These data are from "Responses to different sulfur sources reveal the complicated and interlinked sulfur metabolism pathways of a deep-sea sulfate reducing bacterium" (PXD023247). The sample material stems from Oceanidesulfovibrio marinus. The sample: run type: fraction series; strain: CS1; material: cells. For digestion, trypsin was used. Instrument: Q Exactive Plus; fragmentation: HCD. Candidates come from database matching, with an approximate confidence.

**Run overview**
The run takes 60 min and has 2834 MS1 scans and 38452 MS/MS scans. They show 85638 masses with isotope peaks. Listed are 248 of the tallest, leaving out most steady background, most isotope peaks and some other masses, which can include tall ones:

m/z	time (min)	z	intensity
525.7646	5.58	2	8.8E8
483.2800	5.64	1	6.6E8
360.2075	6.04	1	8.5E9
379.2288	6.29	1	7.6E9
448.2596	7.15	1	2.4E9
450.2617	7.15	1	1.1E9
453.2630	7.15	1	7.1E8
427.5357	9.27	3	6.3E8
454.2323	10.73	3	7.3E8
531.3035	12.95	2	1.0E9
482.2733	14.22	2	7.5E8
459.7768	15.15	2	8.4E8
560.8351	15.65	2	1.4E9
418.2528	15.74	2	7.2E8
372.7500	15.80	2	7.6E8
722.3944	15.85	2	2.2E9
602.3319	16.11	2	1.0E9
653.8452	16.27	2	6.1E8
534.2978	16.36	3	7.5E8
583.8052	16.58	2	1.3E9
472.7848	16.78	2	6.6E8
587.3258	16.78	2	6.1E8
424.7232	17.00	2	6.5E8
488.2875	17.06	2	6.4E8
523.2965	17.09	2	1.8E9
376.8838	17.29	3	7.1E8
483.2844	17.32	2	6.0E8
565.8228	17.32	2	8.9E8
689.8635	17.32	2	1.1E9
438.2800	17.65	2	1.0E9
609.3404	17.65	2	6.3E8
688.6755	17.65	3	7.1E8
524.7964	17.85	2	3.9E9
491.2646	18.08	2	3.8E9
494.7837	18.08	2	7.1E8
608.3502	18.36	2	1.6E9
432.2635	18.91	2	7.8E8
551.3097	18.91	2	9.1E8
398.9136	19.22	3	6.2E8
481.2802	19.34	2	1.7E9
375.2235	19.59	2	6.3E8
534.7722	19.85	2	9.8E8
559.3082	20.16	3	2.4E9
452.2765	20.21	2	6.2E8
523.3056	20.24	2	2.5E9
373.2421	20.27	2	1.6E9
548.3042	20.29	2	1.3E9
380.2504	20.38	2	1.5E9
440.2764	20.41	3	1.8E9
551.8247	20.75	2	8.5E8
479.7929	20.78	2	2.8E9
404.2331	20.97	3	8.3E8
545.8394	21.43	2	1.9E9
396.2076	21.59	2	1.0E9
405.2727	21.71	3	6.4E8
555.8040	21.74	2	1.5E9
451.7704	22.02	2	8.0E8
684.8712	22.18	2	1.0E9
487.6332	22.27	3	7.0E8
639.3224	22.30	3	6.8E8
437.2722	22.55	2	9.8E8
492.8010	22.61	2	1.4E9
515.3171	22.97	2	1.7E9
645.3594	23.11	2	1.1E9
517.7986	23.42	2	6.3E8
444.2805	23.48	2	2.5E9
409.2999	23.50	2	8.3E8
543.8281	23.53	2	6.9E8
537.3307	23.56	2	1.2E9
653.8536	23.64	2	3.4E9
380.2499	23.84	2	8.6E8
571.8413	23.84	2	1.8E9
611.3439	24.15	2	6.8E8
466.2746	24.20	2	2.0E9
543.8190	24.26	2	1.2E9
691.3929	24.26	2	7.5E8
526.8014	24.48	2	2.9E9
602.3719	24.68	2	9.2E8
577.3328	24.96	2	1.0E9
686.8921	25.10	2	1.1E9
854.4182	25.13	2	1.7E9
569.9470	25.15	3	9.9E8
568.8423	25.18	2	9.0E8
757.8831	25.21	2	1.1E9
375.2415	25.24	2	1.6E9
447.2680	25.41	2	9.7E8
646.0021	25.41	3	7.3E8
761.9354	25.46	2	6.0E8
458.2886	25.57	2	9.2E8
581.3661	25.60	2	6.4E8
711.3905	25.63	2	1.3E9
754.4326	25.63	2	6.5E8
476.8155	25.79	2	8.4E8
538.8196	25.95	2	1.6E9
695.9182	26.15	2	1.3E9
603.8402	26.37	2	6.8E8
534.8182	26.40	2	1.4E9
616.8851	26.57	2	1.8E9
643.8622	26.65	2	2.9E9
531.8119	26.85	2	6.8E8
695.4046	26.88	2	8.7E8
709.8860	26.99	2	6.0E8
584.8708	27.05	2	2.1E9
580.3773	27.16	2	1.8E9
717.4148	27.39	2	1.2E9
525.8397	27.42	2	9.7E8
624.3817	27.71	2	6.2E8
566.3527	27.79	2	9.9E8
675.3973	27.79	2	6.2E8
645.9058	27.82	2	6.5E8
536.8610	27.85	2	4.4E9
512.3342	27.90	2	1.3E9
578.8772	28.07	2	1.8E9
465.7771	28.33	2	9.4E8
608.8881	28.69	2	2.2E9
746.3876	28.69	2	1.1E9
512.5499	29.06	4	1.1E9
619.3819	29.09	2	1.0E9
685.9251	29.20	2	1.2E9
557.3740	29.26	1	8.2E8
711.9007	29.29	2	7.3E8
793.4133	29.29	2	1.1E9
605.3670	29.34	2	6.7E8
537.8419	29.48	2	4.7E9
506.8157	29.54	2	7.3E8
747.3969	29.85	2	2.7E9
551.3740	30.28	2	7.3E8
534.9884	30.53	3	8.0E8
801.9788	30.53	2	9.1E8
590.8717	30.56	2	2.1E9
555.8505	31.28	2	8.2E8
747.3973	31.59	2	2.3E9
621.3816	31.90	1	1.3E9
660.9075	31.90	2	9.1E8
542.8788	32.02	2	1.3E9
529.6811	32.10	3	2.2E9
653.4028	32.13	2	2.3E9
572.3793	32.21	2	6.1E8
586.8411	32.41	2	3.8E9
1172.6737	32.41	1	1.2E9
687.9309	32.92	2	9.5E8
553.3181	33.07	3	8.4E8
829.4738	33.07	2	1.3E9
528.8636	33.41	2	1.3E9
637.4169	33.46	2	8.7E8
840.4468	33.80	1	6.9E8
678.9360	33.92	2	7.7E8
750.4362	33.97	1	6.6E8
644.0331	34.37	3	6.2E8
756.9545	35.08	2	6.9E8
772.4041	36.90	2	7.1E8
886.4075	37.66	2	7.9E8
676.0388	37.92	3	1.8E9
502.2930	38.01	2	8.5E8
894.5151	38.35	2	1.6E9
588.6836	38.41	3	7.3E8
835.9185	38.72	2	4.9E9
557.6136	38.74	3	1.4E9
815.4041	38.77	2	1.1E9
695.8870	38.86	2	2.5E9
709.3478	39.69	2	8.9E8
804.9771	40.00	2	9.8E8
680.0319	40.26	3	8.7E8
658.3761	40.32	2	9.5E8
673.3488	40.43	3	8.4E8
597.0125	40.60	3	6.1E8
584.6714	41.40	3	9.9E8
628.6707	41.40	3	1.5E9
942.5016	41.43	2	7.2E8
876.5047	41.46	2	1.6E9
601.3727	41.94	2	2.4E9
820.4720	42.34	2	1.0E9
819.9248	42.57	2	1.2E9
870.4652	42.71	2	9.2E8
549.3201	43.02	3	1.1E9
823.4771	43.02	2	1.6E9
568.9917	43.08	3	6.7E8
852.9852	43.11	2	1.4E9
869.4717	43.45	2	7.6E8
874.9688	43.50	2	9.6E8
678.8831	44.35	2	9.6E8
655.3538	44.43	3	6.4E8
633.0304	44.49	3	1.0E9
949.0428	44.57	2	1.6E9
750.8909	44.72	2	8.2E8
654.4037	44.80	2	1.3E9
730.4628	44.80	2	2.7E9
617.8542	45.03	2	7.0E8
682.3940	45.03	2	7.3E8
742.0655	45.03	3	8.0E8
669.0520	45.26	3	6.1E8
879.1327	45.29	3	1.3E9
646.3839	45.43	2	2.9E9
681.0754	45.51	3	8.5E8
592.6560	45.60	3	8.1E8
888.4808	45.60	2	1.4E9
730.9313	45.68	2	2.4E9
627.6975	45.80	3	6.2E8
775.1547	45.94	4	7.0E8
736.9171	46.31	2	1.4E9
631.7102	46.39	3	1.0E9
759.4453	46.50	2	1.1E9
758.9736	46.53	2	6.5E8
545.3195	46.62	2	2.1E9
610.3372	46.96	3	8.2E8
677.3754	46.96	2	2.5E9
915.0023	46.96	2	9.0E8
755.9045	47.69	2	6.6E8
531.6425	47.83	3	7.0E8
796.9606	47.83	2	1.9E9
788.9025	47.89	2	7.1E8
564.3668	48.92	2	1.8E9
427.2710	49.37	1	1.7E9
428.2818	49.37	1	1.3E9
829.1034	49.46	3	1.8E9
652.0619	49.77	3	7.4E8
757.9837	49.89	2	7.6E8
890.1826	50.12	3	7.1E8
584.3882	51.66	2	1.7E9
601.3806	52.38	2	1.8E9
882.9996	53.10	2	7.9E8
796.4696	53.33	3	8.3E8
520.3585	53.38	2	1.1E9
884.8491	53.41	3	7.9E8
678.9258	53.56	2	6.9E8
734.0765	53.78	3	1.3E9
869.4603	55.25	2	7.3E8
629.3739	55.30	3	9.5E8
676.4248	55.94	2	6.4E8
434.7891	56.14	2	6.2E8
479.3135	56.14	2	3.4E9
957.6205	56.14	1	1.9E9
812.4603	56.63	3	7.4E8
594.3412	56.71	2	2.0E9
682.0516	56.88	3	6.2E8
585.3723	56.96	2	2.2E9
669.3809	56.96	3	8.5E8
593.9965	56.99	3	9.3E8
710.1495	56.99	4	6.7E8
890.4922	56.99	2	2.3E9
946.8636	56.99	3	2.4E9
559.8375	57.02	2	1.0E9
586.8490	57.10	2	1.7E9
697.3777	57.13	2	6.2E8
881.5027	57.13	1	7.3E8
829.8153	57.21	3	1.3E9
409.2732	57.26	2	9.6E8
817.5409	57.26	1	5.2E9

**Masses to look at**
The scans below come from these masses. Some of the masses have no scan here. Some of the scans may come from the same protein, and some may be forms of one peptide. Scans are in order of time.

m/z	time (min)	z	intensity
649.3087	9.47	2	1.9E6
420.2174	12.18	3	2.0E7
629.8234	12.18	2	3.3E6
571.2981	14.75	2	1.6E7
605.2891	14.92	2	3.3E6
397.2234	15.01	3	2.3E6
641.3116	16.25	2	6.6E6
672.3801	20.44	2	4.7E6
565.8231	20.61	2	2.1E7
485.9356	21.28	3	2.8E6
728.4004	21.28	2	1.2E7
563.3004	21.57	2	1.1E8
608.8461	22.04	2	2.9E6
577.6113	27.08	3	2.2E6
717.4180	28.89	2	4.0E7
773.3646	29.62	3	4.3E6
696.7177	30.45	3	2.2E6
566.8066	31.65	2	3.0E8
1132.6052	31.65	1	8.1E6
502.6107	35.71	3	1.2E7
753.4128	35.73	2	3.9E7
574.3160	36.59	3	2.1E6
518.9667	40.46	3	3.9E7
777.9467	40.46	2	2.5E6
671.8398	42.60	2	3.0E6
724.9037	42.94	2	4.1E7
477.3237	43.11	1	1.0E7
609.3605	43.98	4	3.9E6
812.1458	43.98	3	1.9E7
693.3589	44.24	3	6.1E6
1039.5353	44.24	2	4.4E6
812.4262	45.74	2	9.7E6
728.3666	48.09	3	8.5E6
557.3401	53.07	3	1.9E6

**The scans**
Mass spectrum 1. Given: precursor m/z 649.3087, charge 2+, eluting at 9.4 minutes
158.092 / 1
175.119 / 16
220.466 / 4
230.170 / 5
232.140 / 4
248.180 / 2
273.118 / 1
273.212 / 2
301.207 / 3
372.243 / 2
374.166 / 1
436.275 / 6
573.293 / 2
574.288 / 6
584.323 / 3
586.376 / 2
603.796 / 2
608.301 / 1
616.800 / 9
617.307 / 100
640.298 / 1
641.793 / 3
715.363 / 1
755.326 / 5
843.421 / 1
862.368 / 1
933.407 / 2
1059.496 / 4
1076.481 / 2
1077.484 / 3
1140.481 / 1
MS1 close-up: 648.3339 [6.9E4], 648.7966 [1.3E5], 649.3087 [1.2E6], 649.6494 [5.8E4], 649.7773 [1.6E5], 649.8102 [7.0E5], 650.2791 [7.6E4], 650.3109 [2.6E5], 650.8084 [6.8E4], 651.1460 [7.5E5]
Peaks accounted for:
175.119,y1
301.207,b1
372.243,b2
158.092,y1-NH3
273.118,y2-NH3
374.166,y3-NH3
862.368,y7-CH4SO
933.407,y8-CH4SO
584.323,b4-CH4SO
715.363,b5-CH4SO
843.421,b6-CH4SO
1059.496,b8-CH4SO
273.212,a1
617.307,precursor-CH4SO 2+
640.298,precursor-H2O 2+
230.170,cleaved tag
Sequences that fit:
1. [TMT6plex]-AAM[Oxidation]EMQTDR, 60%
2. [TMT6plex]-AAMEM[Oxidation]QTDR, 30%
Source protein: Type II glyceraldehyde-3-phosphate dehydrogenase (DQK91_05235, A0A6P1ZL63)

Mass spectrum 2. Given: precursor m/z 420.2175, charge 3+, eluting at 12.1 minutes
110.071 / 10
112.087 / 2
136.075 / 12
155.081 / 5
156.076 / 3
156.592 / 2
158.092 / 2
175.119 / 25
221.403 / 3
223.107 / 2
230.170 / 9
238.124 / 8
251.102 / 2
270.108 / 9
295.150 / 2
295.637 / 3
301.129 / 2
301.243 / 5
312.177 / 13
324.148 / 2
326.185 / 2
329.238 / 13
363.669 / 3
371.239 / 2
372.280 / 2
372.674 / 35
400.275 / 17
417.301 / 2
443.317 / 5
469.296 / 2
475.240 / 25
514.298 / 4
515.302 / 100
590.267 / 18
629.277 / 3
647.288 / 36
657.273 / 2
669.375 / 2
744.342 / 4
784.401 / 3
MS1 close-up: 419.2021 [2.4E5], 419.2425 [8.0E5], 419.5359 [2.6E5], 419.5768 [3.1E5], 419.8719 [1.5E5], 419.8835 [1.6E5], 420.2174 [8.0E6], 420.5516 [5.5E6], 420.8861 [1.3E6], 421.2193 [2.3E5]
Peaks accounted for:
175.119,y1
312.177,y2
156.592,y2 2+
475.240,y3
238.124,y3 2+
590.267,y4
295.637,y4 2+
647.288,y5
324.148,y5 2+
744.342,y6
372.674,y6 2+
329.238,b1
400.275,b2
515.302,b3
669.375,b5
784.401,b6
158.092,y1-NH3
295.150,y2-NH3
629.277,y5-H2O
363.669,y6-H2O 2+
301.243,a1
372.280,a2
155.081,PG internal
270.108,DPG internal
301.129,YH internal
110.071,imm. H
112.087,imm. R-NH3
136.075,imm. Y
230.170,cleaved tag
Sequences that fit:
1. [TMT6plex]-VADPGDYHR, 99%
Source protein: Type II glyceraldehyde-3-phosphate dehydrogenase (DQK91_05235, A0A6P1ZL63)

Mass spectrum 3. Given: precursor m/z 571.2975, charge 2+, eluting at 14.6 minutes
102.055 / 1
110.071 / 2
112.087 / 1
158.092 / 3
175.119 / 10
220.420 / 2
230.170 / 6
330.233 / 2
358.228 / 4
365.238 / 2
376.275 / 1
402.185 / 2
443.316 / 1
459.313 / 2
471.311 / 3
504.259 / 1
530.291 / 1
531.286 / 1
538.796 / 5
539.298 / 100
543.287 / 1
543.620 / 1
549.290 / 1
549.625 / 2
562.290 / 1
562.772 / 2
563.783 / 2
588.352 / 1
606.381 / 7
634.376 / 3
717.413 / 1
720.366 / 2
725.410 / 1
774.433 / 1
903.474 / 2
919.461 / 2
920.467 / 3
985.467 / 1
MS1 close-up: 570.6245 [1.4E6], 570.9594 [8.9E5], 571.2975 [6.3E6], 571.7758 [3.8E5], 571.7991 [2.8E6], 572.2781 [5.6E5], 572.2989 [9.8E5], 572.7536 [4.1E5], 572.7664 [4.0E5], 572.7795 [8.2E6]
Peaks accounted for:
175.119,y1
358.228,b1
471.311,b2
634.376,b3
158.092,y1-NH3
720.366,y6-CH4SO
717.413,b4-CH4SO
774.433,b5-CH4SO
903.474,b6-CH4SO
330.233,a1
443.316,a2
606.381,a3
539.298,precursor-CH4SO 2+
562.290,precursor-H2O 2+
102.055,imm. E
112.087,imm. R-NH3
230.170,cleaved tag
Sequences that fit:
1. [TMT6plex]-QLYM[Oxidation]GER, 98%
Source protein: Citrate synthase (E8L03_18340, A0ABX6NME2)

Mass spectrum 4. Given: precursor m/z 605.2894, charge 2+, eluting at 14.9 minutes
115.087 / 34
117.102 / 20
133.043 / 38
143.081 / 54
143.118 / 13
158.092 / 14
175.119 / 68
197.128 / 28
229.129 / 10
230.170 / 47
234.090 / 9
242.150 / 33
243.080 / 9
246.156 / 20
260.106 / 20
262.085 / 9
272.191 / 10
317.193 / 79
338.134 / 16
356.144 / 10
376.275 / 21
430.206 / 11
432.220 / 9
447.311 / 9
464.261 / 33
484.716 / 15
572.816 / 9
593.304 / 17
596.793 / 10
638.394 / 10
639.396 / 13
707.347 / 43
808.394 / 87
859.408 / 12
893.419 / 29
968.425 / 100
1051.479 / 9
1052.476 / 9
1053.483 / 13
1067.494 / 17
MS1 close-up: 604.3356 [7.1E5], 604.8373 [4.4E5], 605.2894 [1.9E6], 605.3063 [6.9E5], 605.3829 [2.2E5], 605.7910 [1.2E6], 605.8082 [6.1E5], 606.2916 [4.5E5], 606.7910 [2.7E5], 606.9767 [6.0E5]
Peaks accounted for:
175.119,y1
246.156,y2
317.193,y3
464.261,y4
593.304,y5
707.347,y6
808.394,y7
968.425,y8
484.716,y8 2+
1067.494,y9
143.081,b2
242.150,b3
158.092,y1-NH3
229.129,y2-NH3
115.087,a2
234.090,C[Carbamidomethyl]T-CO internal
260.106,VC[Carbamidomethyl] internal
262.085,C[Carbamidomethyl]T internal
133.043,imm. C(cam)
Sequences that fit:
1. AAVC[Carbamidomethyl]TNEFAAR, 99%
Source protein: Ribose 5-phosphate isomerase B (rpiB, A0A6P1ZMN2)

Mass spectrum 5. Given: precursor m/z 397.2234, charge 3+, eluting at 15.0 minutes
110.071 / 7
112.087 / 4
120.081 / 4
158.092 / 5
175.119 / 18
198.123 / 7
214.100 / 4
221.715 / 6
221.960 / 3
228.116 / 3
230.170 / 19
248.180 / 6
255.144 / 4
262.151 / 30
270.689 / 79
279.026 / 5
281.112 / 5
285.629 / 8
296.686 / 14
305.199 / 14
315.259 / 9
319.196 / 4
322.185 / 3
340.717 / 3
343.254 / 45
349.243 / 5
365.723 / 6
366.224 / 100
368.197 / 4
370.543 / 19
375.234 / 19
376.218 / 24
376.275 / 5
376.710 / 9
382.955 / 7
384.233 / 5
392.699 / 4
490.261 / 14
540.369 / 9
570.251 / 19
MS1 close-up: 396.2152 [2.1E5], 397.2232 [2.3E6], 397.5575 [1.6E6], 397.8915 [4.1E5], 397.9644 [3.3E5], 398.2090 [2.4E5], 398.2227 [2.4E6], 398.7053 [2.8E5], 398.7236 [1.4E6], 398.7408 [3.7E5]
Peaks accounted for: none
Sequences that fit: none found

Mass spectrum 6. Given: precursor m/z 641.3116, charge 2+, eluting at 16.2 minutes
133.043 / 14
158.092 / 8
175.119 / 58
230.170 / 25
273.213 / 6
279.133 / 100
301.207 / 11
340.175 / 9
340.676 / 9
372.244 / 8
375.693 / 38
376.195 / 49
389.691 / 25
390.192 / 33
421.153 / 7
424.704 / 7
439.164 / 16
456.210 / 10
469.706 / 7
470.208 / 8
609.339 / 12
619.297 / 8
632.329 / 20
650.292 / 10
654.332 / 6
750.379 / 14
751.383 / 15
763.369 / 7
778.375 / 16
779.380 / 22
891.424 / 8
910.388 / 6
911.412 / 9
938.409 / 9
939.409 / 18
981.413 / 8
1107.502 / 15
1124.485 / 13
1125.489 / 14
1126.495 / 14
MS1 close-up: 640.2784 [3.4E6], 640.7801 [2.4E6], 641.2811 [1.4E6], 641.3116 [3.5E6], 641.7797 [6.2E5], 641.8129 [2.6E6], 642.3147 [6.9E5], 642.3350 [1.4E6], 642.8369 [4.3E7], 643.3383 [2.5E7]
Peaks accounted for:
175.119,y1
650.292,y5
981.413,y8
301.207,b1
372.244,b2
632.329,b4
763.369,b5
891.424,b6
1107.502,b8
158.092,y1-NH3
273.213,a1
230.170,cleaved tag
Sequences that fit:
1. [TMT6plex]-AAMEMQTDR, 99%
Source protein: Type II glyceraldehyde-3-phosphate dehydrogenase (DQK91_05235, A0A6P1ZL63)

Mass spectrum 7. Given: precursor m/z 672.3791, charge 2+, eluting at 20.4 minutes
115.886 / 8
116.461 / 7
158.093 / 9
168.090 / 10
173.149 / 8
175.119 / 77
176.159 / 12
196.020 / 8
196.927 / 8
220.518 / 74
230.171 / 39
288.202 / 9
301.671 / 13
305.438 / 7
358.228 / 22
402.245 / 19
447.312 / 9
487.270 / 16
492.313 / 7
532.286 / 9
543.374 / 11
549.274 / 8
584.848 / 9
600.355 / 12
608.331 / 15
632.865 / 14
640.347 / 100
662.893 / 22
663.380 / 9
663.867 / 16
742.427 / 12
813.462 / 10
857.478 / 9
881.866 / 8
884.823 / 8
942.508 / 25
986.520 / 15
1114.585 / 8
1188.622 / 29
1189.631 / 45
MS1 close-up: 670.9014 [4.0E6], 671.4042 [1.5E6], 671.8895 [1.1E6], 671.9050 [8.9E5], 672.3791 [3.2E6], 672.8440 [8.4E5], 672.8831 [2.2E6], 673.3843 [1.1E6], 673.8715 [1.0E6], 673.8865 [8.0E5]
Peaks accounted for:
175.119,y1
402.245,y3
301.671,y5 2+
857.478,y8
986.520,y9
358.228,b1
487.270,b2
600.355,b3
742.427,b5
813.462,b6
942.508,b7
158.093,y1-NH3
663.380,precursor-H2O 2+
663.867,precursor-NH3 2+
230.171,cleaved tag
Sequences that fit:
1. [TMT6plex]-QELAAAEQVR, 99%
Source protein: HlyD family type I secretion periplasmic adaptor subunit (DQK91_20990, A0A6P1ZAA8)

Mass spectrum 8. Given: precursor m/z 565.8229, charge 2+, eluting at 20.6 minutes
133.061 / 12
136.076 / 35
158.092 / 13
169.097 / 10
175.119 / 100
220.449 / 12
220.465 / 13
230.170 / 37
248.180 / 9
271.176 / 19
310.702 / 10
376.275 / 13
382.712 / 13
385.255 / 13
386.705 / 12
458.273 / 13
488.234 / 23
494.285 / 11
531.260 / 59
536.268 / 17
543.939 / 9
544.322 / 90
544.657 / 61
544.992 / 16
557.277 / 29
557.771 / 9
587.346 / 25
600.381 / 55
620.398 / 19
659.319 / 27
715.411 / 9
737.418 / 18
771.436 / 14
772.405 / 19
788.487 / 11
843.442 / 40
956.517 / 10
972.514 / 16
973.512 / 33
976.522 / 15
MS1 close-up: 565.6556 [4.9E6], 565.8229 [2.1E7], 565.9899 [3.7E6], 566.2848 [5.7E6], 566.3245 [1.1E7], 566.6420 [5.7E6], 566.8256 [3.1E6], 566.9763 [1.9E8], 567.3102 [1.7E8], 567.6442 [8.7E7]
Peaks accounted for:
175.119,y1
600.381,y5
715.411,y6
531.260,b3
659.319,b4
772.405,b5
843.442,b6
956.517,b7
158.092,y1-NH3
271.176,y2-NH3
230.170,cleaved tag
Sequences that fit:
1. [TMT6plex]-GEDQLAIR, 99%
Source protein: Bifunctional acetate--CoA ligase family protein/GNAT family N-acetyltransferase (E8L03_15590, A0ABX6NHZ0)

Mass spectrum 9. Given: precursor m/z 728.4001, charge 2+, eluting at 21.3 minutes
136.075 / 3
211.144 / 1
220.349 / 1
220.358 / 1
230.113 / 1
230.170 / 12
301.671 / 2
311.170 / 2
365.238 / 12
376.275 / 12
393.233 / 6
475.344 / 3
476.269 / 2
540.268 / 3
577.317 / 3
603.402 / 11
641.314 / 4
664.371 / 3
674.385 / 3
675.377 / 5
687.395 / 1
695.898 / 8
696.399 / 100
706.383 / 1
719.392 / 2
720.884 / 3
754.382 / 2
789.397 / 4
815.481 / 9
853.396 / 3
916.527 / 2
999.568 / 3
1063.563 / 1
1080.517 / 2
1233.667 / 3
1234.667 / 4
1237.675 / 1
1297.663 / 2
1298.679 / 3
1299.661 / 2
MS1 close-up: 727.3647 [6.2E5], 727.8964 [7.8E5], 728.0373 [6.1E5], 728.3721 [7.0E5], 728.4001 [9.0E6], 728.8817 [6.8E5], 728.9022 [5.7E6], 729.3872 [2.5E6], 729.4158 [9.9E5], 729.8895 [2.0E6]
Peaks accounted for:
376.275,y1
475.344,y2
603.402,y3
815.481,y5
916.527,y6
1063.563,y7
393.233,b1
540.268,b2
641.314,b3
853.396,b5
1080.517,b7
999.568,y7-CH4SO
476.269,b2-CH4SO
577.317,b3-CH4SO
789.397,b5-CH4SO
365.238,a1
696.399,precursor-CH4SO 2+
719.392,precursor-H2O 2+
136.075,imm. Y
230.170,cleaved tag
Sequences that fit:
1. [TMT6plex]-YM[Oxidation]TPDQVK[TMT6plex], 99%
Source protein: Rhodanese-like domain-containing protein (E8L03_12510, A0ABX6NGF0)

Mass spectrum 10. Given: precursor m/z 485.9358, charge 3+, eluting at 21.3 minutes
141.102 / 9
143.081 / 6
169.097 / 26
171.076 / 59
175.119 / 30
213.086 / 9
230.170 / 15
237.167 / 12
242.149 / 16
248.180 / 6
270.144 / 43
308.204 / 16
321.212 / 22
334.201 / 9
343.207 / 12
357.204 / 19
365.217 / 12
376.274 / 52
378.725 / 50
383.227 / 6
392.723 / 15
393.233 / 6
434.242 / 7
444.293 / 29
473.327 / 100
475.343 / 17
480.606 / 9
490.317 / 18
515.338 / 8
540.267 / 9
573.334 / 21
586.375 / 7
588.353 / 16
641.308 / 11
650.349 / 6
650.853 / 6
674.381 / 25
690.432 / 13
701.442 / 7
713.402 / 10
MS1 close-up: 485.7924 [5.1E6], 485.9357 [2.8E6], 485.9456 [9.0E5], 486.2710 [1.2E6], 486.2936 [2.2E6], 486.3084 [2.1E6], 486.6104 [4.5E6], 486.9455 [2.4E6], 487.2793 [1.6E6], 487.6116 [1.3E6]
The same neutral mass as scan 9, at another charge and at about the same time. Recurring here: scan 9's b1, b2, b3, y1 and y2.
Peaks accounted for:
376.274,y1
475.343,y2
393.233,b1
540.267,b2
641.308,b3
586.375,y3-NH3
230.170,cleaved tag
Sequences that fit:
1. [TMT6plex]-YM[Oxidation]TPDQVK[TMT6plex], 90%
Source protein: Rhodanese-like domain-containing protein (E8L03_12510, A0ABX6NGF0)

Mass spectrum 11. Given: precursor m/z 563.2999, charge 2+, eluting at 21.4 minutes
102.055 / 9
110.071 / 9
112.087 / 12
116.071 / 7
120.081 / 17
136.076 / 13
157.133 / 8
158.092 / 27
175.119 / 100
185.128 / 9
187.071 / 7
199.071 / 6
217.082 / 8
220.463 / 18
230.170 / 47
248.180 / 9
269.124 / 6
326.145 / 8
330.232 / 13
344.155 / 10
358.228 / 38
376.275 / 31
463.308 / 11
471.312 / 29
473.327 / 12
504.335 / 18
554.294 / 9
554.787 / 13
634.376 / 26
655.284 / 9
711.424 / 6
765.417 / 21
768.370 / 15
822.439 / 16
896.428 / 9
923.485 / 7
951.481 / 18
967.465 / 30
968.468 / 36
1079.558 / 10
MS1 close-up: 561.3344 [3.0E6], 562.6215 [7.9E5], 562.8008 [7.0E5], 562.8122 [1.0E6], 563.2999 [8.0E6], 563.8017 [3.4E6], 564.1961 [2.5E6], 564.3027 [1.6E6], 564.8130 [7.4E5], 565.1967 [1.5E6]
Relative to scan 3, this peptide measures about 16.00 Da lighter. Recurring here: that scan's b1, b2, b3 and y1.
Peaks accounted for:
175.119,y1
655.284,y5
768.370,y6
358.228,b1
471.312,b2
634.376,b3
765.417,b4
822.439,b5
951.481,b6
158.092,y1-NH3
344.155,y3-NH3
330.232,a1
923.485,a6
554.294,precursor-H2O 2+
554.787,precursor-NH3 2+
187.071,GE internal
102.055,imm. E
112.087,imm. R-NH3
136.076,imm. Y
230.170,cleaved tag
Sequences that fit:
1. [TMT6plex]-QLYMGER, 99%
Source protein: Citrate synthase (E8L03_18340, A0ABX6NME2)

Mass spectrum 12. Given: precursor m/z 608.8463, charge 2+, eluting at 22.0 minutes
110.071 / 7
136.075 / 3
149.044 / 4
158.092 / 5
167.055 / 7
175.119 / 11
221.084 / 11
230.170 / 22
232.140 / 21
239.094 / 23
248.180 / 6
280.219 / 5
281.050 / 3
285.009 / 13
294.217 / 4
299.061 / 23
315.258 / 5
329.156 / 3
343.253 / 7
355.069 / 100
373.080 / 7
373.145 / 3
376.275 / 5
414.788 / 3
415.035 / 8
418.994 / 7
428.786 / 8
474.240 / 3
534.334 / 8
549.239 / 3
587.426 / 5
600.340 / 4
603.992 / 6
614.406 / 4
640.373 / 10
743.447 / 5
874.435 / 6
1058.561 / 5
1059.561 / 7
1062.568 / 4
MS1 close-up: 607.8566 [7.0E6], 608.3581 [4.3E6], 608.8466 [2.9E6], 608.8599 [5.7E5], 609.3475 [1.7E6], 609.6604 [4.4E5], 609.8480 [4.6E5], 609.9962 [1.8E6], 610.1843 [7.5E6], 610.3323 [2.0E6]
Peaks accounted for:
175.119,y1
232.140,y2
474.240,y4
874.435,y8
343.253,b1
614.406,b4
743.447,b5
158.092,y1-NH3
329.156,y3-NH3
315.258,a1
230.170,cleaved tag
Sequences that fit:
1. [TMT6plex]-ISLAEQNGR, 99%
Source protein: Histidine kinase domain-containing protein (DQK91_01595, A0A6P1ZL21)

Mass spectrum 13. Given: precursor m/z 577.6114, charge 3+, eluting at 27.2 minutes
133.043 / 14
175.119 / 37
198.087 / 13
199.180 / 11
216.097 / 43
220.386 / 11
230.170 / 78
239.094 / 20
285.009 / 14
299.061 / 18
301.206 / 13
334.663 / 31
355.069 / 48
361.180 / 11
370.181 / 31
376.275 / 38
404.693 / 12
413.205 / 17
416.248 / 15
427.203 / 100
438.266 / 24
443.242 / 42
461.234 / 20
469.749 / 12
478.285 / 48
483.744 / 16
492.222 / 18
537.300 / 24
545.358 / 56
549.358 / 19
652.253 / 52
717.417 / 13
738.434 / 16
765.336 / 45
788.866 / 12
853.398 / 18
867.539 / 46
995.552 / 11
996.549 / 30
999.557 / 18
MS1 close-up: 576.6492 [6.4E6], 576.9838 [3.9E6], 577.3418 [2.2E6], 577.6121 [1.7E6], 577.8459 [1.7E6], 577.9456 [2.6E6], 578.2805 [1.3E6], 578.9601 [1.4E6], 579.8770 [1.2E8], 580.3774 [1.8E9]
Peaks accounted for:
175.119,y1
361.180,y3
492.222,y4
652.253,y5
765.336,y6
301.206,b1
438.266,b2
334.663,b4 2+
370.181,b5 2+
853.398,b6
427.203,b6 2+
483.744,b7 2+
133.043,imm. C(cam)
230.170,cleaved tag
Sequences that fit:
1. [TMT6plex]-AHN[Deamidated]DANILC[Carbamidomethyl]MGER, 95%
Source protein: Ribose 5-phosphate isomerase B (rpiB, A0A6P1ZMN2)

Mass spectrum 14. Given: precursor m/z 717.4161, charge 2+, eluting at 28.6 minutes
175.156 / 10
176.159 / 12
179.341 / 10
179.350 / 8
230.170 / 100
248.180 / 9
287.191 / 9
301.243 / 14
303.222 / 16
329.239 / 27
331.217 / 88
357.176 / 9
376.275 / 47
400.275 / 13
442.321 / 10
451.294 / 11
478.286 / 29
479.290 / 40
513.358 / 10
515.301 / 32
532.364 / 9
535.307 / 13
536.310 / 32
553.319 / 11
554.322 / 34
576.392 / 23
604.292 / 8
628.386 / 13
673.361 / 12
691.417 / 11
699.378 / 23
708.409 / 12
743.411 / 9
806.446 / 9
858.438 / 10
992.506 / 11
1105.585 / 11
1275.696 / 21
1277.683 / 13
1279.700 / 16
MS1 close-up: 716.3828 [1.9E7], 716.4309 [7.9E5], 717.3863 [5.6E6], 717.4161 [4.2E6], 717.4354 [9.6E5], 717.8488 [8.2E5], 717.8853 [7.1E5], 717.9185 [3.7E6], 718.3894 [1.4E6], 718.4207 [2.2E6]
Peaks accounted for:
376.275,y1
576.392,y3
691.417,y4
806.446,y5
992.506,y7
1105.585,y8
329.239,b1
442.321,b2
513.358,b3
628.386,b4
743.411,b5
858.438,b6
301.243,a1
708.409,precursor-H2O 2+
230.170,cleaved tag
Sequences that fit:
1. [TMT6plex]-VLADDDTVK[TMT6plex], 99%
Source protein: AAA+ ATPase domain-containing protein (E8L03_05325, A0ABX6NDY5)

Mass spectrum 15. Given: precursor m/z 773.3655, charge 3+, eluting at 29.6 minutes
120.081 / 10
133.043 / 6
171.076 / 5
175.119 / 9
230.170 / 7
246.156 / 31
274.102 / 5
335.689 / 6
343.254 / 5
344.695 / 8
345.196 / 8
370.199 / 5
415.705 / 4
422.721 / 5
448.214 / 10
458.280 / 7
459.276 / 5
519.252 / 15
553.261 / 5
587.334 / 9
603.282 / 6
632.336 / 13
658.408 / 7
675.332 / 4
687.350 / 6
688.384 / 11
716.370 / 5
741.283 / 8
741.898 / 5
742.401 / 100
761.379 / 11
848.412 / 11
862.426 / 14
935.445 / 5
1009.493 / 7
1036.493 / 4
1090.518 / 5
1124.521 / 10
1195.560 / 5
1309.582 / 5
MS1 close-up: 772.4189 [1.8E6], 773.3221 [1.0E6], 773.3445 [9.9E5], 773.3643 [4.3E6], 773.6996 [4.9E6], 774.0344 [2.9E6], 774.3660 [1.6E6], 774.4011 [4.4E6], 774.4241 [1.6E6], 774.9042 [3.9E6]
Peaks accounted for:
175.119,y1
246.156,y2
448.214,y4
519.252,y5
632.336,y6
761.379,y7
862.426,y8
1009.493,y9
1124.521,y10
1195.560,y11
459.276,b2
587.334,b3
688.384,b4
848.412,b5
935.445,b6
1036.493,b7
1309.582,b10
274.102,SAD internal
120.081,imm. F
133.043,imm. C(cam)
230.170,cleaved tag
Sequences that fit:
1. [TMT6plex]-TQQTC[Carbamidomethyl]STSADFTEIASDAR, 99%
Source protein: Histidine kinase domain-containing protein (DQK91_01595, A0A6P1ZL21)

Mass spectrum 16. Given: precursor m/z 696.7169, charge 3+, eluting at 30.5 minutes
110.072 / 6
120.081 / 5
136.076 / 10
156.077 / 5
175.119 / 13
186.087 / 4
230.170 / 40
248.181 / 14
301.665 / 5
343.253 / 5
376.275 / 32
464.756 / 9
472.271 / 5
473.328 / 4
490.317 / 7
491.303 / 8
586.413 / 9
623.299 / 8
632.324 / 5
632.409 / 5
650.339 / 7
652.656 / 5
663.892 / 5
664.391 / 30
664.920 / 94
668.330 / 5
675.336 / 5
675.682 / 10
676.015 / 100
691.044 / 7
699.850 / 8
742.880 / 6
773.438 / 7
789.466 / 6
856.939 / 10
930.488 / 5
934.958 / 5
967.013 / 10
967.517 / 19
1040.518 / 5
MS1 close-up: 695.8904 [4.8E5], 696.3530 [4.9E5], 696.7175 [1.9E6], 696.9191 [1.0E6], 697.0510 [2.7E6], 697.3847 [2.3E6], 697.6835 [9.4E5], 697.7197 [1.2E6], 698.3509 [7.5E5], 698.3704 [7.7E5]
Peaks accounted for:
376.275,y1
491.303,y2
789.466,y5
343.253,b1
464.756,b6 2+
650.339,b9 2+
742.880,b11 2+
856.939,b13 2+
1040.518,b7-NH3
691.044,precursor-NH3 3+
230.170,cleaved tag
Sequences that fit:
1. [TMT6plex]-LNAERDELEGQLDK[TMT6plex], 90%
Source protein: HlyD family type I secretion periplasmic adaptor subunit (DQK91_20990, A0A6P1ZAA8)

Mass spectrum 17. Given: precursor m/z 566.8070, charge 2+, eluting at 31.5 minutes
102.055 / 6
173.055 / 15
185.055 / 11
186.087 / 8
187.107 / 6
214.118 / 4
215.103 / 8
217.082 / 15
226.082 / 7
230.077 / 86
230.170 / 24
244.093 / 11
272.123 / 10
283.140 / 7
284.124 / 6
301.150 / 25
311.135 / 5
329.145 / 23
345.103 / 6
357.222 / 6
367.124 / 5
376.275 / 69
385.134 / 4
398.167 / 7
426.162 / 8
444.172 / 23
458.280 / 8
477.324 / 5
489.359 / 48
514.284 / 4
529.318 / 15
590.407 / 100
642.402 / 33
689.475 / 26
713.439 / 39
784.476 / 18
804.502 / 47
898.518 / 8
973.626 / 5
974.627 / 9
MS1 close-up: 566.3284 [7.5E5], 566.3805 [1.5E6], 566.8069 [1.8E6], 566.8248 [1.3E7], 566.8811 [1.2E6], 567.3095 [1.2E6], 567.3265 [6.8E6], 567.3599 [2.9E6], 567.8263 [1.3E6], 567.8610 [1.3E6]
Peaks accounted for:
458.280,b2
529.318,b3
642.402,b4
713.439,b5
784.476,b6
898.518,b7
217.082,y2-H2O
102.055,imm. E
230.170,cleaved tag
Sequences that fit:
1. [TMT6plex]-IDALAANES, 99%
Source protein: Ribose 5-phosphate isomerase B (rpiB, A0A6P1ZMN2)

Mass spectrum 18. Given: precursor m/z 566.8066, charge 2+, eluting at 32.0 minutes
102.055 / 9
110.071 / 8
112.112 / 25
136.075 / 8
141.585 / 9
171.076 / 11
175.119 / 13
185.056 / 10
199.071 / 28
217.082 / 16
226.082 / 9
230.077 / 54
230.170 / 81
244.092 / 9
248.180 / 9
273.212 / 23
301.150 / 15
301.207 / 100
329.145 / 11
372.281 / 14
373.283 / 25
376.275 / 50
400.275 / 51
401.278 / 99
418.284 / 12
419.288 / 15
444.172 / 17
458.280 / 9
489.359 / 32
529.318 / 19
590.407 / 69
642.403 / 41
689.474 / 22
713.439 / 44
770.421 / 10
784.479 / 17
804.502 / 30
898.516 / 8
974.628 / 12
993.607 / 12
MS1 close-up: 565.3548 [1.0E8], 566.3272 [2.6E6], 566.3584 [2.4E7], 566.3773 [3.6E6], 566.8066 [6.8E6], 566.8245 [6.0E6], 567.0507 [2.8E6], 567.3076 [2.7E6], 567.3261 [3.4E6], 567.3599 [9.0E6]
Same precursor as scan 17. The peaks in common include that scan's b2, b3, b4, b5, b6 and b7.
Peaks accounted for:
458.280,b2
529.318,b3
642.403,b4
713.439,b5
784.479,b6
898.516,b7
217.082,y2-H2O
102.055,imm. E
230.170,cleaved tag
Sequences that fit:
1. [TMT6plex]-IDALAANES, 90%
Source protein: Ribose 5-phosphate isomerase B (rpiB, A0A6P1ZMN2)

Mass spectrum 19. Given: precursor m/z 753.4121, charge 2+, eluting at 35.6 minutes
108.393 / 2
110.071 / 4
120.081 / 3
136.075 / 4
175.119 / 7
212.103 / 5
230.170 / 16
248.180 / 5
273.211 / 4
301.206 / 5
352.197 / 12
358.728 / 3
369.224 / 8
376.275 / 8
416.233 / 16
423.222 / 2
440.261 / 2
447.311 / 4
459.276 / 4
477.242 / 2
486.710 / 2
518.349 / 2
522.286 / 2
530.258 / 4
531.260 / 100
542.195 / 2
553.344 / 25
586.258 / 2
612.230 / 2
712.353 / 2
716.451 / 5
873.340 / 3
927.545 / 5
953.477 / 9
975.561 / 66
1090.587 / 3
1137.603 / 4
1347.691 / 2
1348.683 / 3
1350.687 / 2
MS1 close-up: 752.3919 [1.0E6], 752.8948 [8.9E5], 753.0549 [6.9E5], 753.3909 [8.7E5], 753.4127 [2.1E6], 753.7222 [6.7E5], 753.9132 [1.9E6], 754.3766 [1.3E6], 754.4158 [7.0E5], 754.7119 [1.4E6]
Peaks accounted for:
175.119,y1
369.224,y3
440.261,y4
553.344,y5
975.561,y9
1090.587,y10
301.206,b1
416.233,b2
531.260,b3
953.477,b7
1137.603,b9
352.197,y3-NH3
273.211,a1
423.222,DPPL internal
230.170,cleaved tag
Sequences that fit:
1. [TMT6plex]-ADDPPLDLAPPR, 99%
Source protein: Type I-E CRISPR-associated protein Cse1/CasA (casA, A0ABX6NCD6)

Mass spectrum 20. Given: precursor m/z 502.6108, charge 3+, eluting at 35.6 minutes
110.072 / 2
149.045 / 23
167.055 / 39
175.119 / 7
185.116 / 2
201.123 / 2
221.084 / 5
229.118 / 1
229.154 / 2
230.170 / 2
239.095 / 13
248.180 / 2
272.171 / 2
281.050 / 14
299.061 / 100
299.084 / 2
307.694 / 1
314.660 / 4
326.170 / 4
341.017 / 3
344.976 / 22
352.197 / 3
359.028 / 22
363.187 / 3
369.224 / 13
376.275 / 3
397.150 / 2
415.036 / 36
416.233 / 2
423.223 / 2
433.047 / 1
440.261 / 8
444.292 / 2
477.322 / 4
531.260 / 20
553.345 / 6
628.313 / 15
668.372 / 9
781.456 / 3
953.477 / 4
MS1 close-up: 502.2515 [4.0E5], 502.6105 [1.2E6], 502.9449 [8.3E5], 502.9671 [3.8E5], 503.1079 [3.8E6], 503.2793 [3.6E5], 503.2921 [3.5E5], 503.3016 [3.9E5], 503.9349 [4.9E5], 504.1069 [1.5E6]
The same neutral mass as scan 19, in a different charge state and at about the same time. Recurring here: scan 19's b2, b3, b7, y1, y3, y4 and y5.
Peaks accounted for:
175.119,y1
272.171,y2
369.224,y3
185.116,y3 2+
440.261,y4
553.345,y5
668.372,y6
781.456,y7
416.233,b2
531.260,b3
628.313,b4
953.477,b7
352.197,y3-NH3
326.170,PLD internal
423.223,DPPL internal
230.170,cleaved tag
Sequences that fit:
1. [TMT6plex]-ADDPPLDLAPPR, 99%
Source protein: Type I-E CRISPR-associated protein Cse1/CasA (casA, A0ABX6NCD6)

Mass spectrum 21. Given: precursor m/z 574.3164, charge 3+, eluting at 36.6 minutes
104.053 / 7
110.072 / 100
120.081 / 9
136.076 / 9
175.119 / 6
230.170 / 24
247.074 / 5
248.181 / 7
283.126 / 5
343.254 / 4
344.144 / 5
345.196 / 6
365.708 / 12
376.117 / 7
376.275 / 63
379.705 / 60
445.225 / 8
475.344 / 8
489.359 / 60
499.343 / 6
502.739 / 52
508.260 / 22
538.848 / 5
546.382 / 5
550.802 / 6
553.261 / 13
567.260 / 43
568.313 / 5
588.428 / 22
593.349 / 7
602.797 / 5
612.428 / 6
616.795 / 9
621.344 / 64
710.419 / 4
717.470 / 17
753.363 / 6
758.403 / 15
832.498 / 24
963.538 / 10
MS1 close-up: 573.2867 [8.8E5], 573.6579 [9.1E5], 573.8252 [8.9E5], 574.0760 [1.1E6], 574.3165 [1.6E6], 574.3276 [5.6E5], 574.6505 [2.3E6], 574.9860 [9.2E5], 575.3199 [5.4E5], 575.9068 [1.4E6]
Peaks accounted for:
376.275,y1
489.359,y2
588.428,y3
717.470,y4
832.498,y5
963.538,y6
550.802,y7 2+
345.196,b1
508.260,b2
621.344,b3
758.403,b4
379.705,b4 2+
445.225,b5 2+
502.739,b6 2+
567.260,b7 2+
616.795,b8 2+
593.349,a3
568.313,precursor-H2O 3+
247.074,MD internal
344.144,DEV internal
376.117,MDE internal
104.053,imm. M
110.072,imm. H
136.076,imm. Y
230.170,cleaved tag
Sequences that fit:
1. [TMT6plex]-DYIHMDEVIK[TMT6plex], 99%
Source protein: DUF2795 domain-containing protein (E8L03_10150, A0ABX6NGK8)

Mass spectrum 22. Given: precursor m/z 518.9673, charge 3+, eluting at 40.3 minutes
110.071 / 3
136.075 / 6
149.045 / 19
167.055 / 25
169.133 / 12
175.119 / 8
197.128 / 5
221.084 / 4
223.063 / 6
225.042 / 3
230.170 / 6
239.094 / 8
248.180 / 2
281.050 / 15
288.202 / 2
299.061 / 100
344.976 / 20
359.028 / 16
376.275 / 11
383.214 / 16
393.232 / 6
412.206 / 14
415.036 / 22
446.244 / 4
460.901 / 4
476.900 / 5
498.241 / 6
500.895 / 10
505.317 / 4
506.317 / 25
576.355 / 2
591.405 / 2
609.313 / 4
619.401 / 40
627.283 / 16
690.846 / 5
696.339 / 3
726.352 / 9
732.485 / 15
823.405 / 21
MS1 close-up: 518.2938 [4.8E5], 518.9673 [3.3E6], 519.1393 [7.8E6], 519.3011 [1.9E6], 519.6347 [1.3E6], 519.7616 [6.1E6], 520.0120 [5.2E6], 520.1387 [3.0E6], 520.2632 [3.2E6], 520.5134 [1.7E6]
Peaks accounted for:
175.119,y1
383.214,y3
498.241,y4
627.283,y5
726.352,y6
823.405,y7
412.206,y7 2+
393.232,b1
506.317,b2
619.401,b3
732.485,b4
591.405,a3
110.071,imm. H
136.075,imm. Y
230.170,cleaved tag
Sequences that fit:
1. [TMT6plex]-YLLLPVEDHAR, 99%
Source protein: Type I-E CRISPR-associated protein Cse1/CasA (casA, A0ABX6NCD6)

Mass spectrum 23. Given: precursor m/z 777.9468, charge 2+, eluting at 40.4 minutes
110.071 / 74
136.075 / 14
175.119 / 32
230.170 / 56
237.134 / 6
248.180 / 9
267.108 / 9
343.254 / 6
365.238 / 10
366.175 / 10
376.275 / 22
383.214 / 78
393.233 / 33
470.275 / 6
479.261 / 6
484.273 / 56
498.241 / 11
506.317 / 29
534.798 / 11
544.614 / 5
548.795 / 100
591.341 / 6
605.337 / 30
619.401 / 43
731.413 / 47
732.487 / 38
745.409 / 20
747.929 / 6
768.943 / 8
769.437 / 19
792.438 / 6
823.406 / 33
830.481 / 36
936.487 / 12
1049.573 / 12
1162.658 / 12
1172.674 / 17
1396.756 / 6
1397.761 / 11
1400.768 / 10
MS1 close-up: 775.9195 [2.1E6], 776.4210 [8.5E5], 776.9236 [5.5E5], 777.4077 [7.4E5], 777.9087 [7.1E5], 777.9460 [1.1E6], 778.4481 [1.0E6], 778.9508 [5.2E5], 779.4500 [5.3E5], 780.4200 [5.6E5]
The same neutral mass as scan 22, in a different charge state and at about the same time. Shared peaks include scan 22's b1, b2, b3, b4, y1, y3, y4 and y7.
Peaks accounted for:
175.119,y1
383.214,y3
498.241,y4
823.406,y7
936.487,y8
1049.573,y9
1162.658,y10
393.233,b1
506.317,b2
619.401,b3
732.487,b4
1172.674,b8
365.238,a1
768.943,precursor-H2O 2+
769.437,precursor-NH3 2+
110.071,imm. H
136.075,imm. Y
230.170,cleaved tag
Sequences that fit:
1. [TMT6plex]-YLLLPVEDHAR, 99%
Source protein: Type I-E CRISPR-associated protein Cse1/CasA (casA, A0ABX6NCD6)

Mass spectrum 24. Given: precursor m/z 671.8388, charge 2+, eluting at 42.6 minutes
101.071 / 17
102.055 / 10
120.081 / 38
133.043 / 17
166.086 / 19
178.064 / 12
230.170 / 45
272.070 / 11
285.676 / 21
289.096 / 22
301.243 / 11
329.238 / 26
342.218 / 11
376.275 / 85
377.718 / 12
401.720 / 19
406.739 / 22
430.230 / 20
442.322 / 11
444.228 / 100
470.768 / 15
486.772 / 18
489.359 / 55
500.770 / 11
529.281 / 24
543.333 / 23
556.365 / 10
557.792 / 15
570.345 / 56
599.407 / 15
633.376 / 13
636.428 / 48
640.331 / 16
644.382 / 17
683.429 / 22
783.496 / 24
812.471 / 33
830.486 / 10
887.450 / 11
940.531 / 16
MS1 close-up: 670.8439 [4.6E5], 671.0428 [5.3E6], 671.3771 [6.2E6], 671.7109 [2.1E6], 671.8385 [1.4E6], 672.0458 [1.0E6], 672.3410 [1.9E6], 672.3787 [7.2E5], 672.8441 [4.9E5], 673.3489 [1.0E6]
Peaks accounted for: none
Sequences that fit: no reliable match

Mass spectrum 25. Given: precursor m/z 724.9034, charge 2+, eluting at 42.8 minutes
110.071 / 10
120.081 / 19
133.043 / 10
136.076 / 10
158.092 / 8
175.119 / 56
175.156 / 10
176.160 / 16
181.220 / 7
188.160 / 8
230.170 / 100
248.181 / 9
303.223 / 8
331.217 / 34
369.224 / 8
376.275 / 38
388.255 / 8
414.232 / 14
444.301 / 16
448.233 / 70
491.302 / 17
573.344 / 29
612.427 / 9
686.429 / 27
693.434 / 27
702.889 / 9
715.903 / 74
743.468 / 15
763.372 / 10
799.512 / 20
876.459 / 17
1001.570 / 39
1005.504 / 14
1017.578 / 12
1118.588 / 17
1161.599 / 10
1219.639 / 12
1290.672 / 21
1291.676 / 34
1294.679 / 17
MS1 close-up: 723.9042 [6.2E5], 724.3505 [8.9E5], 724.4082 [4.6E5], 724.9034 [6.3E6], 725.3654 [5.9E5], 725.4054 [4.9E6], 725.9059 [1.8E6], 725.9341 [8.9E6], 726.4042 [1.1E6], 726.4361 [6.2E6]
Peaks accounted for:
175.119,y1
448.233,y3
763.372,y6
876.459,y7
1005.504,y8
1118.588,y9
331.217,b1
444.301,b2
573.344,b3
686.429,b4
799.512,b5
1001.570,b7
1161.599,b8
158.092,y1-NH3
303.223,a1
715.903,precursor-H2O 2+
133.043,imm. C(cam)
230.170,cleaved tag
Sequences that fit:
1. [TMT6plex]-TIEILSDC[Carbamidomethyl]LR, 99%
Source protein: non-specific serine/threonine protein kinase (DQK91_06445, A0A6P1ZIJ7)

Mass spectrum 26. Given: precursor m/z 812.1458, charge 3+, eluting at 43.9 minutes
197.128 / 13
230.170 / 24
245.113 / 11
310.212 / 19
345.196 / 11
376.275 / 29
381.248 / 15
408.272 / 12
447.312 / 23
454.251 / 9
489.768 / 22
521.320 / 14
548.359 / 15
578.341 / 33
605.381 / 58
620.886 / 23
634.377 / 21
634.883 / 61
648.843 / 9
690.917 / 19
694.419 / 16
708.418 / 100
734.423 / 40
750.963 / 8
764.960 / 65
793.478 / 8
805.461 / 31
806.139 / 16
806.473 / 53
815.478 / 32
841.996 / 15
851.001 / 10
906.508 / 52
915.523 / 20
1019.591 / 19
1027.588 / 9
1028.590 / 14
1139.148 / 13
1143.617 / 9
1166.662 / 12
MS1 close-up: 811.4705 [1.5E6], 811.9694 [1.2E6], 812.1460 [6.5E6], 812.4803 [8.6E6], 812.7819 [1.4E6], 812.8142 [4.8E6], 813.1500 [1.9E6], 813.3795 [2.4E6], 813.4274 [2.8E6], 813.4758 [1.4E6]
Peaks accounted for:
376.275,y1
447.312,y2
548.359,y3
605.381,y4
734.423,y5
805.461,y6
906.508,y7
1019.591,y8
1166.662,y9
345.196,b1
408.272,b3 2+
521.320,b5 2+
578.341,b6 2+
634.883,b7 2+
708.418,b8 2+
764.960,b9 2+
815.478,b10 2+
851.001,b11 2+
915.523,b12 2+
841.996,b11-H2O 2+
806.139,precursor-H2O 3+
806.473,precursor-NH3 3+
230.170,cleaved tag
Sequences that fit:
1. [TMT6plex]-DIK[TMT6plex]PENIFITAEGTAK[TMT6plex], 99%
Source protein: non-specific serine/threonine protein kinase (DQK91_06445, A0A6P1ZIJ7)

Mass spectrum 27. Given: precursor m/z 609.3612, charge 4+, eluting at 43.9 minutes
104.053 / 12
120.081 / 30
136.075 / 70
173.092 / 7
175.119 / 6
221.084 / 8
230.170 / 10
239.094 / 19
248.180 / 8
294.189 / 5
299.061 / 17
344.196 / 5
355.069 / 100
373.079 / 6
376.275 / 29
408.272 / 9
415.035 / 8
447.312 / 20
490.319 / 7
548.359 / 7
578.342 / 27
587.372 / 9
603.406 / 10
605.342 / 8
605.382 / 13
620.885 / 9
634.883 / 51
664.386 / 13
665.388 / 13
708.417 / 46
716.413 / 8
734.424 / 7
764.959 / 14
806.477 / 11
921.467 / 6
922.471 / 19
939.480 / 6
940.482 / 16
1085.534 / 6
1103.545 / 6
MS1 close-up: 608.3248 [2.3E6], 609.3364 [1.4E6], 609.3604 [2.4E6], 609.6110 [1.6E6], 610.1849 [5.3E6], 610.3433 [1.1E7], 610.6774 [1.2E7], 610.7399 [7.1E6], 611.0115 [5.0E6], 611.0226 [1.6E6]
Same neutral mass as scan 26, at another charge and at about the same time. Shared peaks include that scan's b7 2+, b8 2+, b9 2+, y1, y2, y3, y4 and y5.
Peaks accounted for:
376.275,y1
447.312,y2
548.359,y3
605.382,y4
734.424,y5
408.272,b3 2+
578.342,b6 2+
634.883,b7 2+
708.417,b8 2+
764.959,b9 2+
587.372,y4-H2O
294.189,y4-H2O 2+
716.413,y5-H2O
806.477,b10-H2O 2+
173.092,TA internal
120.081,imm. F
230.170,cleaved tag
Sequences that fit:
1. [TMT6plex]-DIK[TMT6plex]PENIFITAEGTAK[TMT6plex], 99%
Source protein: non-specific serine/threonine protein kinase (DQK91_06445, A0A6P1ZIJ7)

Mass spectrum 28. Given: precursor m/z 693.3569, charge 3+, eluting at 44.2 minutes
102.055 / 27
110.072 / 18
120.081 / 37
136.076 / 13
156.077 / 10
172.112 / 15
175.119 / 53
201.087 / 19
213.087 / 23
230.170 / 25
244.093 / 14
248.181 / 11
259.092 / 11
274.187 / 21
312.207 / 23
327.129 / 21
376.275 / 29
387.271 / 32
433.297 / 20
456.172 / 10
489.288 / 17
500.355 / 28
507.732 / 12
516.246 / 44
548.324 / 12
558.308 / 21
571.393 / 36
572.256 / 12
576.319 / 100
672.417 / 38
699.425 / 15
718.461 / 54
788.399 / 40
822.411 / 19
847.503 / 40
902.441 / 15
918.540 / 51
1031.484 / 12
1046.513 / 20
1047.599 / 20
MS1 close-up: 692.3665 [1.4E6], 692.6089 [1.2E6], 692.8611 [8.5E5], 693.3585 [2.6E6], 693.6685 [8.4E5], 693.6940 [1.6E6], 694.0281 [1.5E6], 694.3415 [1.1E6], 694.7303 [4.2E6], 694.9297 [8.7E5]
Peaks accounted for:
175.119,y1
274.187,y2
387.271,y3
500.355,y4
571.393,y5
718.461,y6
847.503,y7
918.540,y8
489.288,b3
576.319,b4
788.399,b6
902.441,b7
1031.484,b8
558.308,b4-H2O
548.324,a4
201.087,EA internal
213.087,PD internal
244.093,NE internal
259.092,EE internal
327.129,PDN internal
456.172,PDNE internal
102.055,imm. E
120.081,imm. F
230.170,cleaved tag
Sequences that fit:
1. [TMT6plex]-ASTSPDNEEAEFAILVR, 99%
Source protein: Bifunctional acetate--CoA ligase family protein/GNAT family N-acetyltransferase (E8L03_15590, A0ABX6NHZ0)

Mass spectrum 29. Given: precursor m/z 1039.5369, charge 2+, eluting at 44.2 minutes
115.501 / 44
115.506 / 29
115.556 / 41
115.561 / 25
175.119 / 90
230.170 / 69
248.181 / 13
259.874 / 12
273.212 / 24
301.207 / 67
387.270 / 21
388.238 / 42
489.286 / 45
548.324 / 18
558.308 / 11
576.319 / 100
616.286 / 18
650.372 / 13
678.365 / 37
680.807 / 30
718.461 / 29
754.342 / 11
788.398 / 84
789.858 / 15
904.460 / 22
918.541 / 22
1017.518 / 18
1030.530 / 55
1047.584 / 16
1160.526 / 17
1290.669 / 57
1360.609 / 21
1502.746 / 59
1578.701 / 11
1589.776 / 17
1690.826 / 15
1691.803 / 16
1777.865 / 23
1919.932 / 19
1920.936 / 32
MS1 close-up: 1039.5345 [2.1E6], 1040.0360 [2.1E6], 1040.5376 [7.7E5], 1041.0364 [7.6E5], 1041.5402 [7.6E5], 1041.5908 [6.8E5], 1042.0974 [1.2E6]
The same neutral mass as scan 28, at another charge and at about the same time. The peaks in common include scan 28's b3, b4, b6, y1, y3, y6 and y8.
Peaks accounted for:
175.119,y1
387.270,y3
718.461,y6
918.541,y8
1047.584,y9
1290.669,y11
1502.746,y13
1589.776,y14
1690.826,y15
1777.865,y16
301.207,b1
388.238,b2
489.286,b3
576.319,b4
788.398,b6
1160.526,b9
1360.609,b11
1578.701,b13
1691.803,b14
558.308,b4-H2O
273.212,a1
548.324,a4
1030.530,precursor-H2O 2+
230.170,cleaved tag
Sequences that fit:
1. [TMT6plex]-ASTSPDNEEAEFAILVR, 99%
Source protein: Bifunctional acetate--CoA ligase family protein/GNAT family N-acetyltransferase (E8L03_15590, A0ABX6NHZ0)

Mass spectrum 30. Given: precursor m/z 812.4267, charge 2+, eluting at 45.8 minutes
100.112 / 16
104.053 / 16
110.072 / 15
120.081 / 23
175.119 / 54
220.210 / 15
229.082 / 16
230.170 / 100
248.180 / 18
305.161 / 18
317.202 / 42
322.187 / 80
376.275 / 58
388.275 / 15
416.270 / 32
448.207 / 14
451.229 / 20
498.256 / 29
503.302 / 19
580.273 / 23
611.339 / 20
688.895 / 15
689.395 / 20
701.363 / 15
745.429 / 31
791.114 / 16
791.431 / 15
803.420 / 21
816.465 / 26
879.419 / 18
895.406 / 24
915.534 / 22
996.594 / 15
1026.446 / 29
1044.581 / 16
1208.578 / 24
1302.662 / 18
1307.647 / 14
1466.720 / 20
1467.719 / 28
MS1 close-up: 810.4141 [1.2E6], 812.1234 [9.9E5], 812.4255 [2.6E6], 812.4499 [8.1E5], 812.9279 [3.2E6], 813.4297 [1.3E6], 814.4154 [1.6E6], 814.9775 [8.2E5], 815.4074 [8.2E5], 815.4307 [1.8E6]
Peaks accounted for:
175.119,y1
322.187,y2
451.229,y3
580.273,y4
879.419,y7
1208.578,y10
1307.647,y11
317.202,b1
416.270,b2
503.302,b3
745.429,b5
816.465,b6
915.534,b7
1044.581,b8
1302.662,b10
305.161,y2-NH3
388.275,a2
803.420,precursor-H2O 2+
120.081,imm. F
230.170,cleaved tag
Sequences that fit:
1. [TMT6plex]-SVSLEAVEEEFR, 99%
Source protein: Type II glyceraldehyde-3-phosphate dehydrogenase (DQK91_05235, A0A6P1ZL63)

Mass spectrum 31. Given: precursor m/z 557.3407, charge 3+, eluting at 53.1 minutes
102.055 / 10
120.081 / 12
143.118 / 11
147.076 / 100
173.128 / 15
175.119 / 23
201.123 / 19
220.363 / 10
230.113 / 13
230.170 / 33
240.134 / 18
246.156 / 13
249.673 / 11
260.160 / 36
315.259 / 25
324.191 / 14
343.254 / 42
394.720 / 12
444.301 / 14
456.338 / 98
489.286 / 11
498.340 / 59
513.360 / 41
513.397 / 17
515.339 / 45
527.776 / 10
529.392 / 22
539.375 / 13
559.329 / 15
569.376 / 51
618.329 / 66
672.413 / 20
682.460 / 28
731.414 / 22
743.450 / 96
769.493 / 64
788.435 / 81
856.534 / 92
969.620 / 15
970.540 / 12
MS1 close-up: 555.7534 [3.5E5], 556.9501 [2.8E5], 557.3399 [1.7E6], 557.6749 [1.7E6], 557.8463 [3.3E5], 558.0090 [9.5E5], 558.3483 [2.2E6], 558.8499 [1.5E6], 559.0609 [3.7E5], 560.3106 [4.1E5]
Peaks accounted for: none
Sequences that fit: unknown

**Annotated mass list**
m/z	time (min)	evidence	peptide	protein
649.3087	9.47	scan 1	[TMT6plex]-AAM[Oxidation]EMQTDR (site uncertain)	Type II glyceraldehyde-3-phosphate dehydrogenase (A0A6P1ZL63)
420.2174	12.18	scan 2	[TMT6plex]-VADPGDYHR	Type II glyceraldehyde-3-phosphate dehydrogenase (A0A6P1ZL63)
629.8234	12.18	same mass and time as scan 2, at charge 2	[TMT6plex]-VADPGDYHR	Type II glyceraldehyde-3-phosphate dehydrogenase (A0A6P1ZL63)
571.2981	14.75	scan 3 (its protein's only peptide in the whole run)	[TMT6plex]-QLYM[Oxidation]GER	Citrate synthase (A0ABX6NME2) (rests on one peptide)
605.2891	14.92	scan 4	AAVC[Carbamidomethyl]TNEFAAR	rpiB
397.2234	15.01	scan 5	unknown	-
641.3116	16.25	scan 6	[TMT6plex]-AAMEMQTDR	Type II glyceraldehyde-3-phosphate dehydrogenase (A0A6P1ZL63)
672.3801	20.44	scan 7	[TMT6plex]-QELAAAEQVR	HlyD family type I secretion periplasmic adaptor subunit (A0A6P1ZAA8)
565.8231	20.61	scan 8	[TMT6plex]-GEDQLAIR	Bifunctional acetate--CoA ligase family protein/GNAT family N-acetyltransferase (A0ABX6NHZ0)
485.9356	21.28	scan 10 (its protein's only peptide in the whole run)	[TMT6plex]-YM[Oxidation]TPDQVK[TMT6plex]	Rhodanese-like domain-containing protein (A0ABX6NGF0) (rests on one peptide)
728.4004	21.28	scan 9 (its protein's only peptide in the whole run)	[TMT6plex]-YM[Oxidation]TPDQVK[TMT6plex]	Rhodanese-like domain-containing protein (A0ABX6NGF0) (rests on one peptide)
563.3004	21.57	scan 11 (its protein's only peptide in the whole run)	[TMT6plex]-QLYMGER	Citrate synthase (A0ABX6NME2) (rests on one peptide)
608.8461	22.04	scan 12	[TMT6plex]-ISLAEQNGR	Histidine kinase domain-containing protein (A0A6P1ZL21)
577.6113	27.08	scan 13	[TMT6plex]-AHN[Deamidated]DANILC[Carbamidomethyl]MGER	rpiB
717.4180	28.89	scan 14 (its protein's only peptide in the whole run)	[TMT6plex]-VLADDDTVK[TMT6plex]	AAA+ ATPase domain-containing protein (A0ABX6NDY5) (rests on one peptide)
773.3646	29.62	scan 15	[TMT6plex]-TQQTC[Carbamidomethyl]STSADFTEIASDAR	Histidine kinase domain-containing protein (A0A6P1ZL21)
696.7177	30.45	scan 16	[TMT6plex]-LNAERDELEGQLDK[TMT6plex]	HlyD family type I secretion periplasmic adaptor subunit (A0A6P1ZAA8)
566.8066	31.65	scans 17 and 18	[TMT6plex]-IDALAANES	rpiB
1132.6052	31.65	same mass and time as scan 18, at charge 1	[TMT6plex]-IDALAANES	rpiB
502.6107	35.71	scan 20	[TMT6plex]-ADDPPLDLAPPR	casA
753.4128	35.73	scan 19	[TMT6plex]-ADDPPLDLAPPR	casA
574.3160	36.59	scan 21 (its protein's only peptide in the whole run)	[TMT6plex]-DYIHMDEVIK[TMT6plex]	DUF2795 domain-containing protein (A0ABX6NGK8) (rests on one peptide)
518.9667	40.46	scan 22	[TMT6plex]-YLLLPVEDHAR	casA
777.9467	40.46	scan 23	[TMT6plex]-YLLLPVEDHAR	casA
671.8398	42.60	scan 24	unknown	-
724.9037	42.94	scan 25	[TMT6plex]-TIEILSDC[Carbamidomethyl]LR	non-specific serine/threonine protein kinase (A0A6P1ZIJ7)
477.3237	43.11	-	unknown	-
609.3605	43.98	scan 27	[TMT6plex]-DIK[TMT6plex]PENIFITAEGTAK[TMT6plex]	non-specific serine/threonine protein kinase (A0A6P1ZIJ7)
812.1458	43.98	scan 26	[TMT6plex]-DIK[TMT6plex]PENIFITAEGTAK[TMT6plex]	non-specific serine/threonine protein kinase (A0A6P1ZIJ7)
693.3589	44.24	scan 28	[TMT6plex]-ASTSPDNEEAEFAILVR	Bifunctional acetate--CoA ligase family protein/GNAT family N-acetyltransferase (A0ABX6NHZ0)
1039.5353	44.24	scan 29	[TMT6plex]-ASTSPDNEEAEFAILVR	Bifunctional acetate--CoA ligase family protein/GNAT family N-acetyltransferase (A0ABX6NHZ0)
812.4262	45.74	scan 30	[TMT6plex]-SVSLEAVEEEFR	Type II glyceraldehyde-3-phosphate dehydrogenase (A0A6P1ZL63)
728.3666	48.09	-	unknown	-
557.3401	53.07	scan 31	unknown	-

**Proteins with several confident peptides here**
- Scans 1, 2, 6 and 30: 3 peptides of Type II glyceraldehyde-3-phosphate dehydrogenase (DQK91_05235, A0A6P1ZL63). These scans cover residues 170-178, 230-241 and 314-322 of its 339 residues.
- Scans 4, 13, 17 and 18: 3 peptides of Ribose 5-phosphate isomerase B (rpiB, A0A6P1ZMN2). These scans cover residues 90-100, 104-116 and 147-155 of its 155 residues.
- Scans 7 and 16: 2 peptides of HlyD family type I secretion periplasmic adaptor subunit (DQK91_20990, A0A6P1ZAA8). These scans cover residues 178-187 and 264-277 of its 456 residues.
- Scans 8, 28 and 29: 2 peptides of Bifunctional acetate--CoA ligase family protein/GNAT family N-acetyltransferase (E8L03_15590, A0ABX6NHZ0). These scans cover residues 715-722 and 818-834 of its 905 residues.
- Scans 12 and 15: 2 peptides of Histidine kinase domain-containing protein (DQK91_01595, A0A6P1ZL21). These scans cover residues 136-154 and 251-259 of its 356 residues.
- Scans 19, 20, 22 and 23: 2 peptides of Type I-E CRISPR-associated protein Cse1/CasA (casA, A0ABX6NCD6). These scans cover residues 31-42 and 249-259 of its 525 residues.
- Scans 25, 26 and 27: 2 peptides of non-specific serine/threonine protein kinase (DQK91_06445, A0A6P1ZIJ7). These scans cover residues 144-153 and 167-182 of its 533 residues.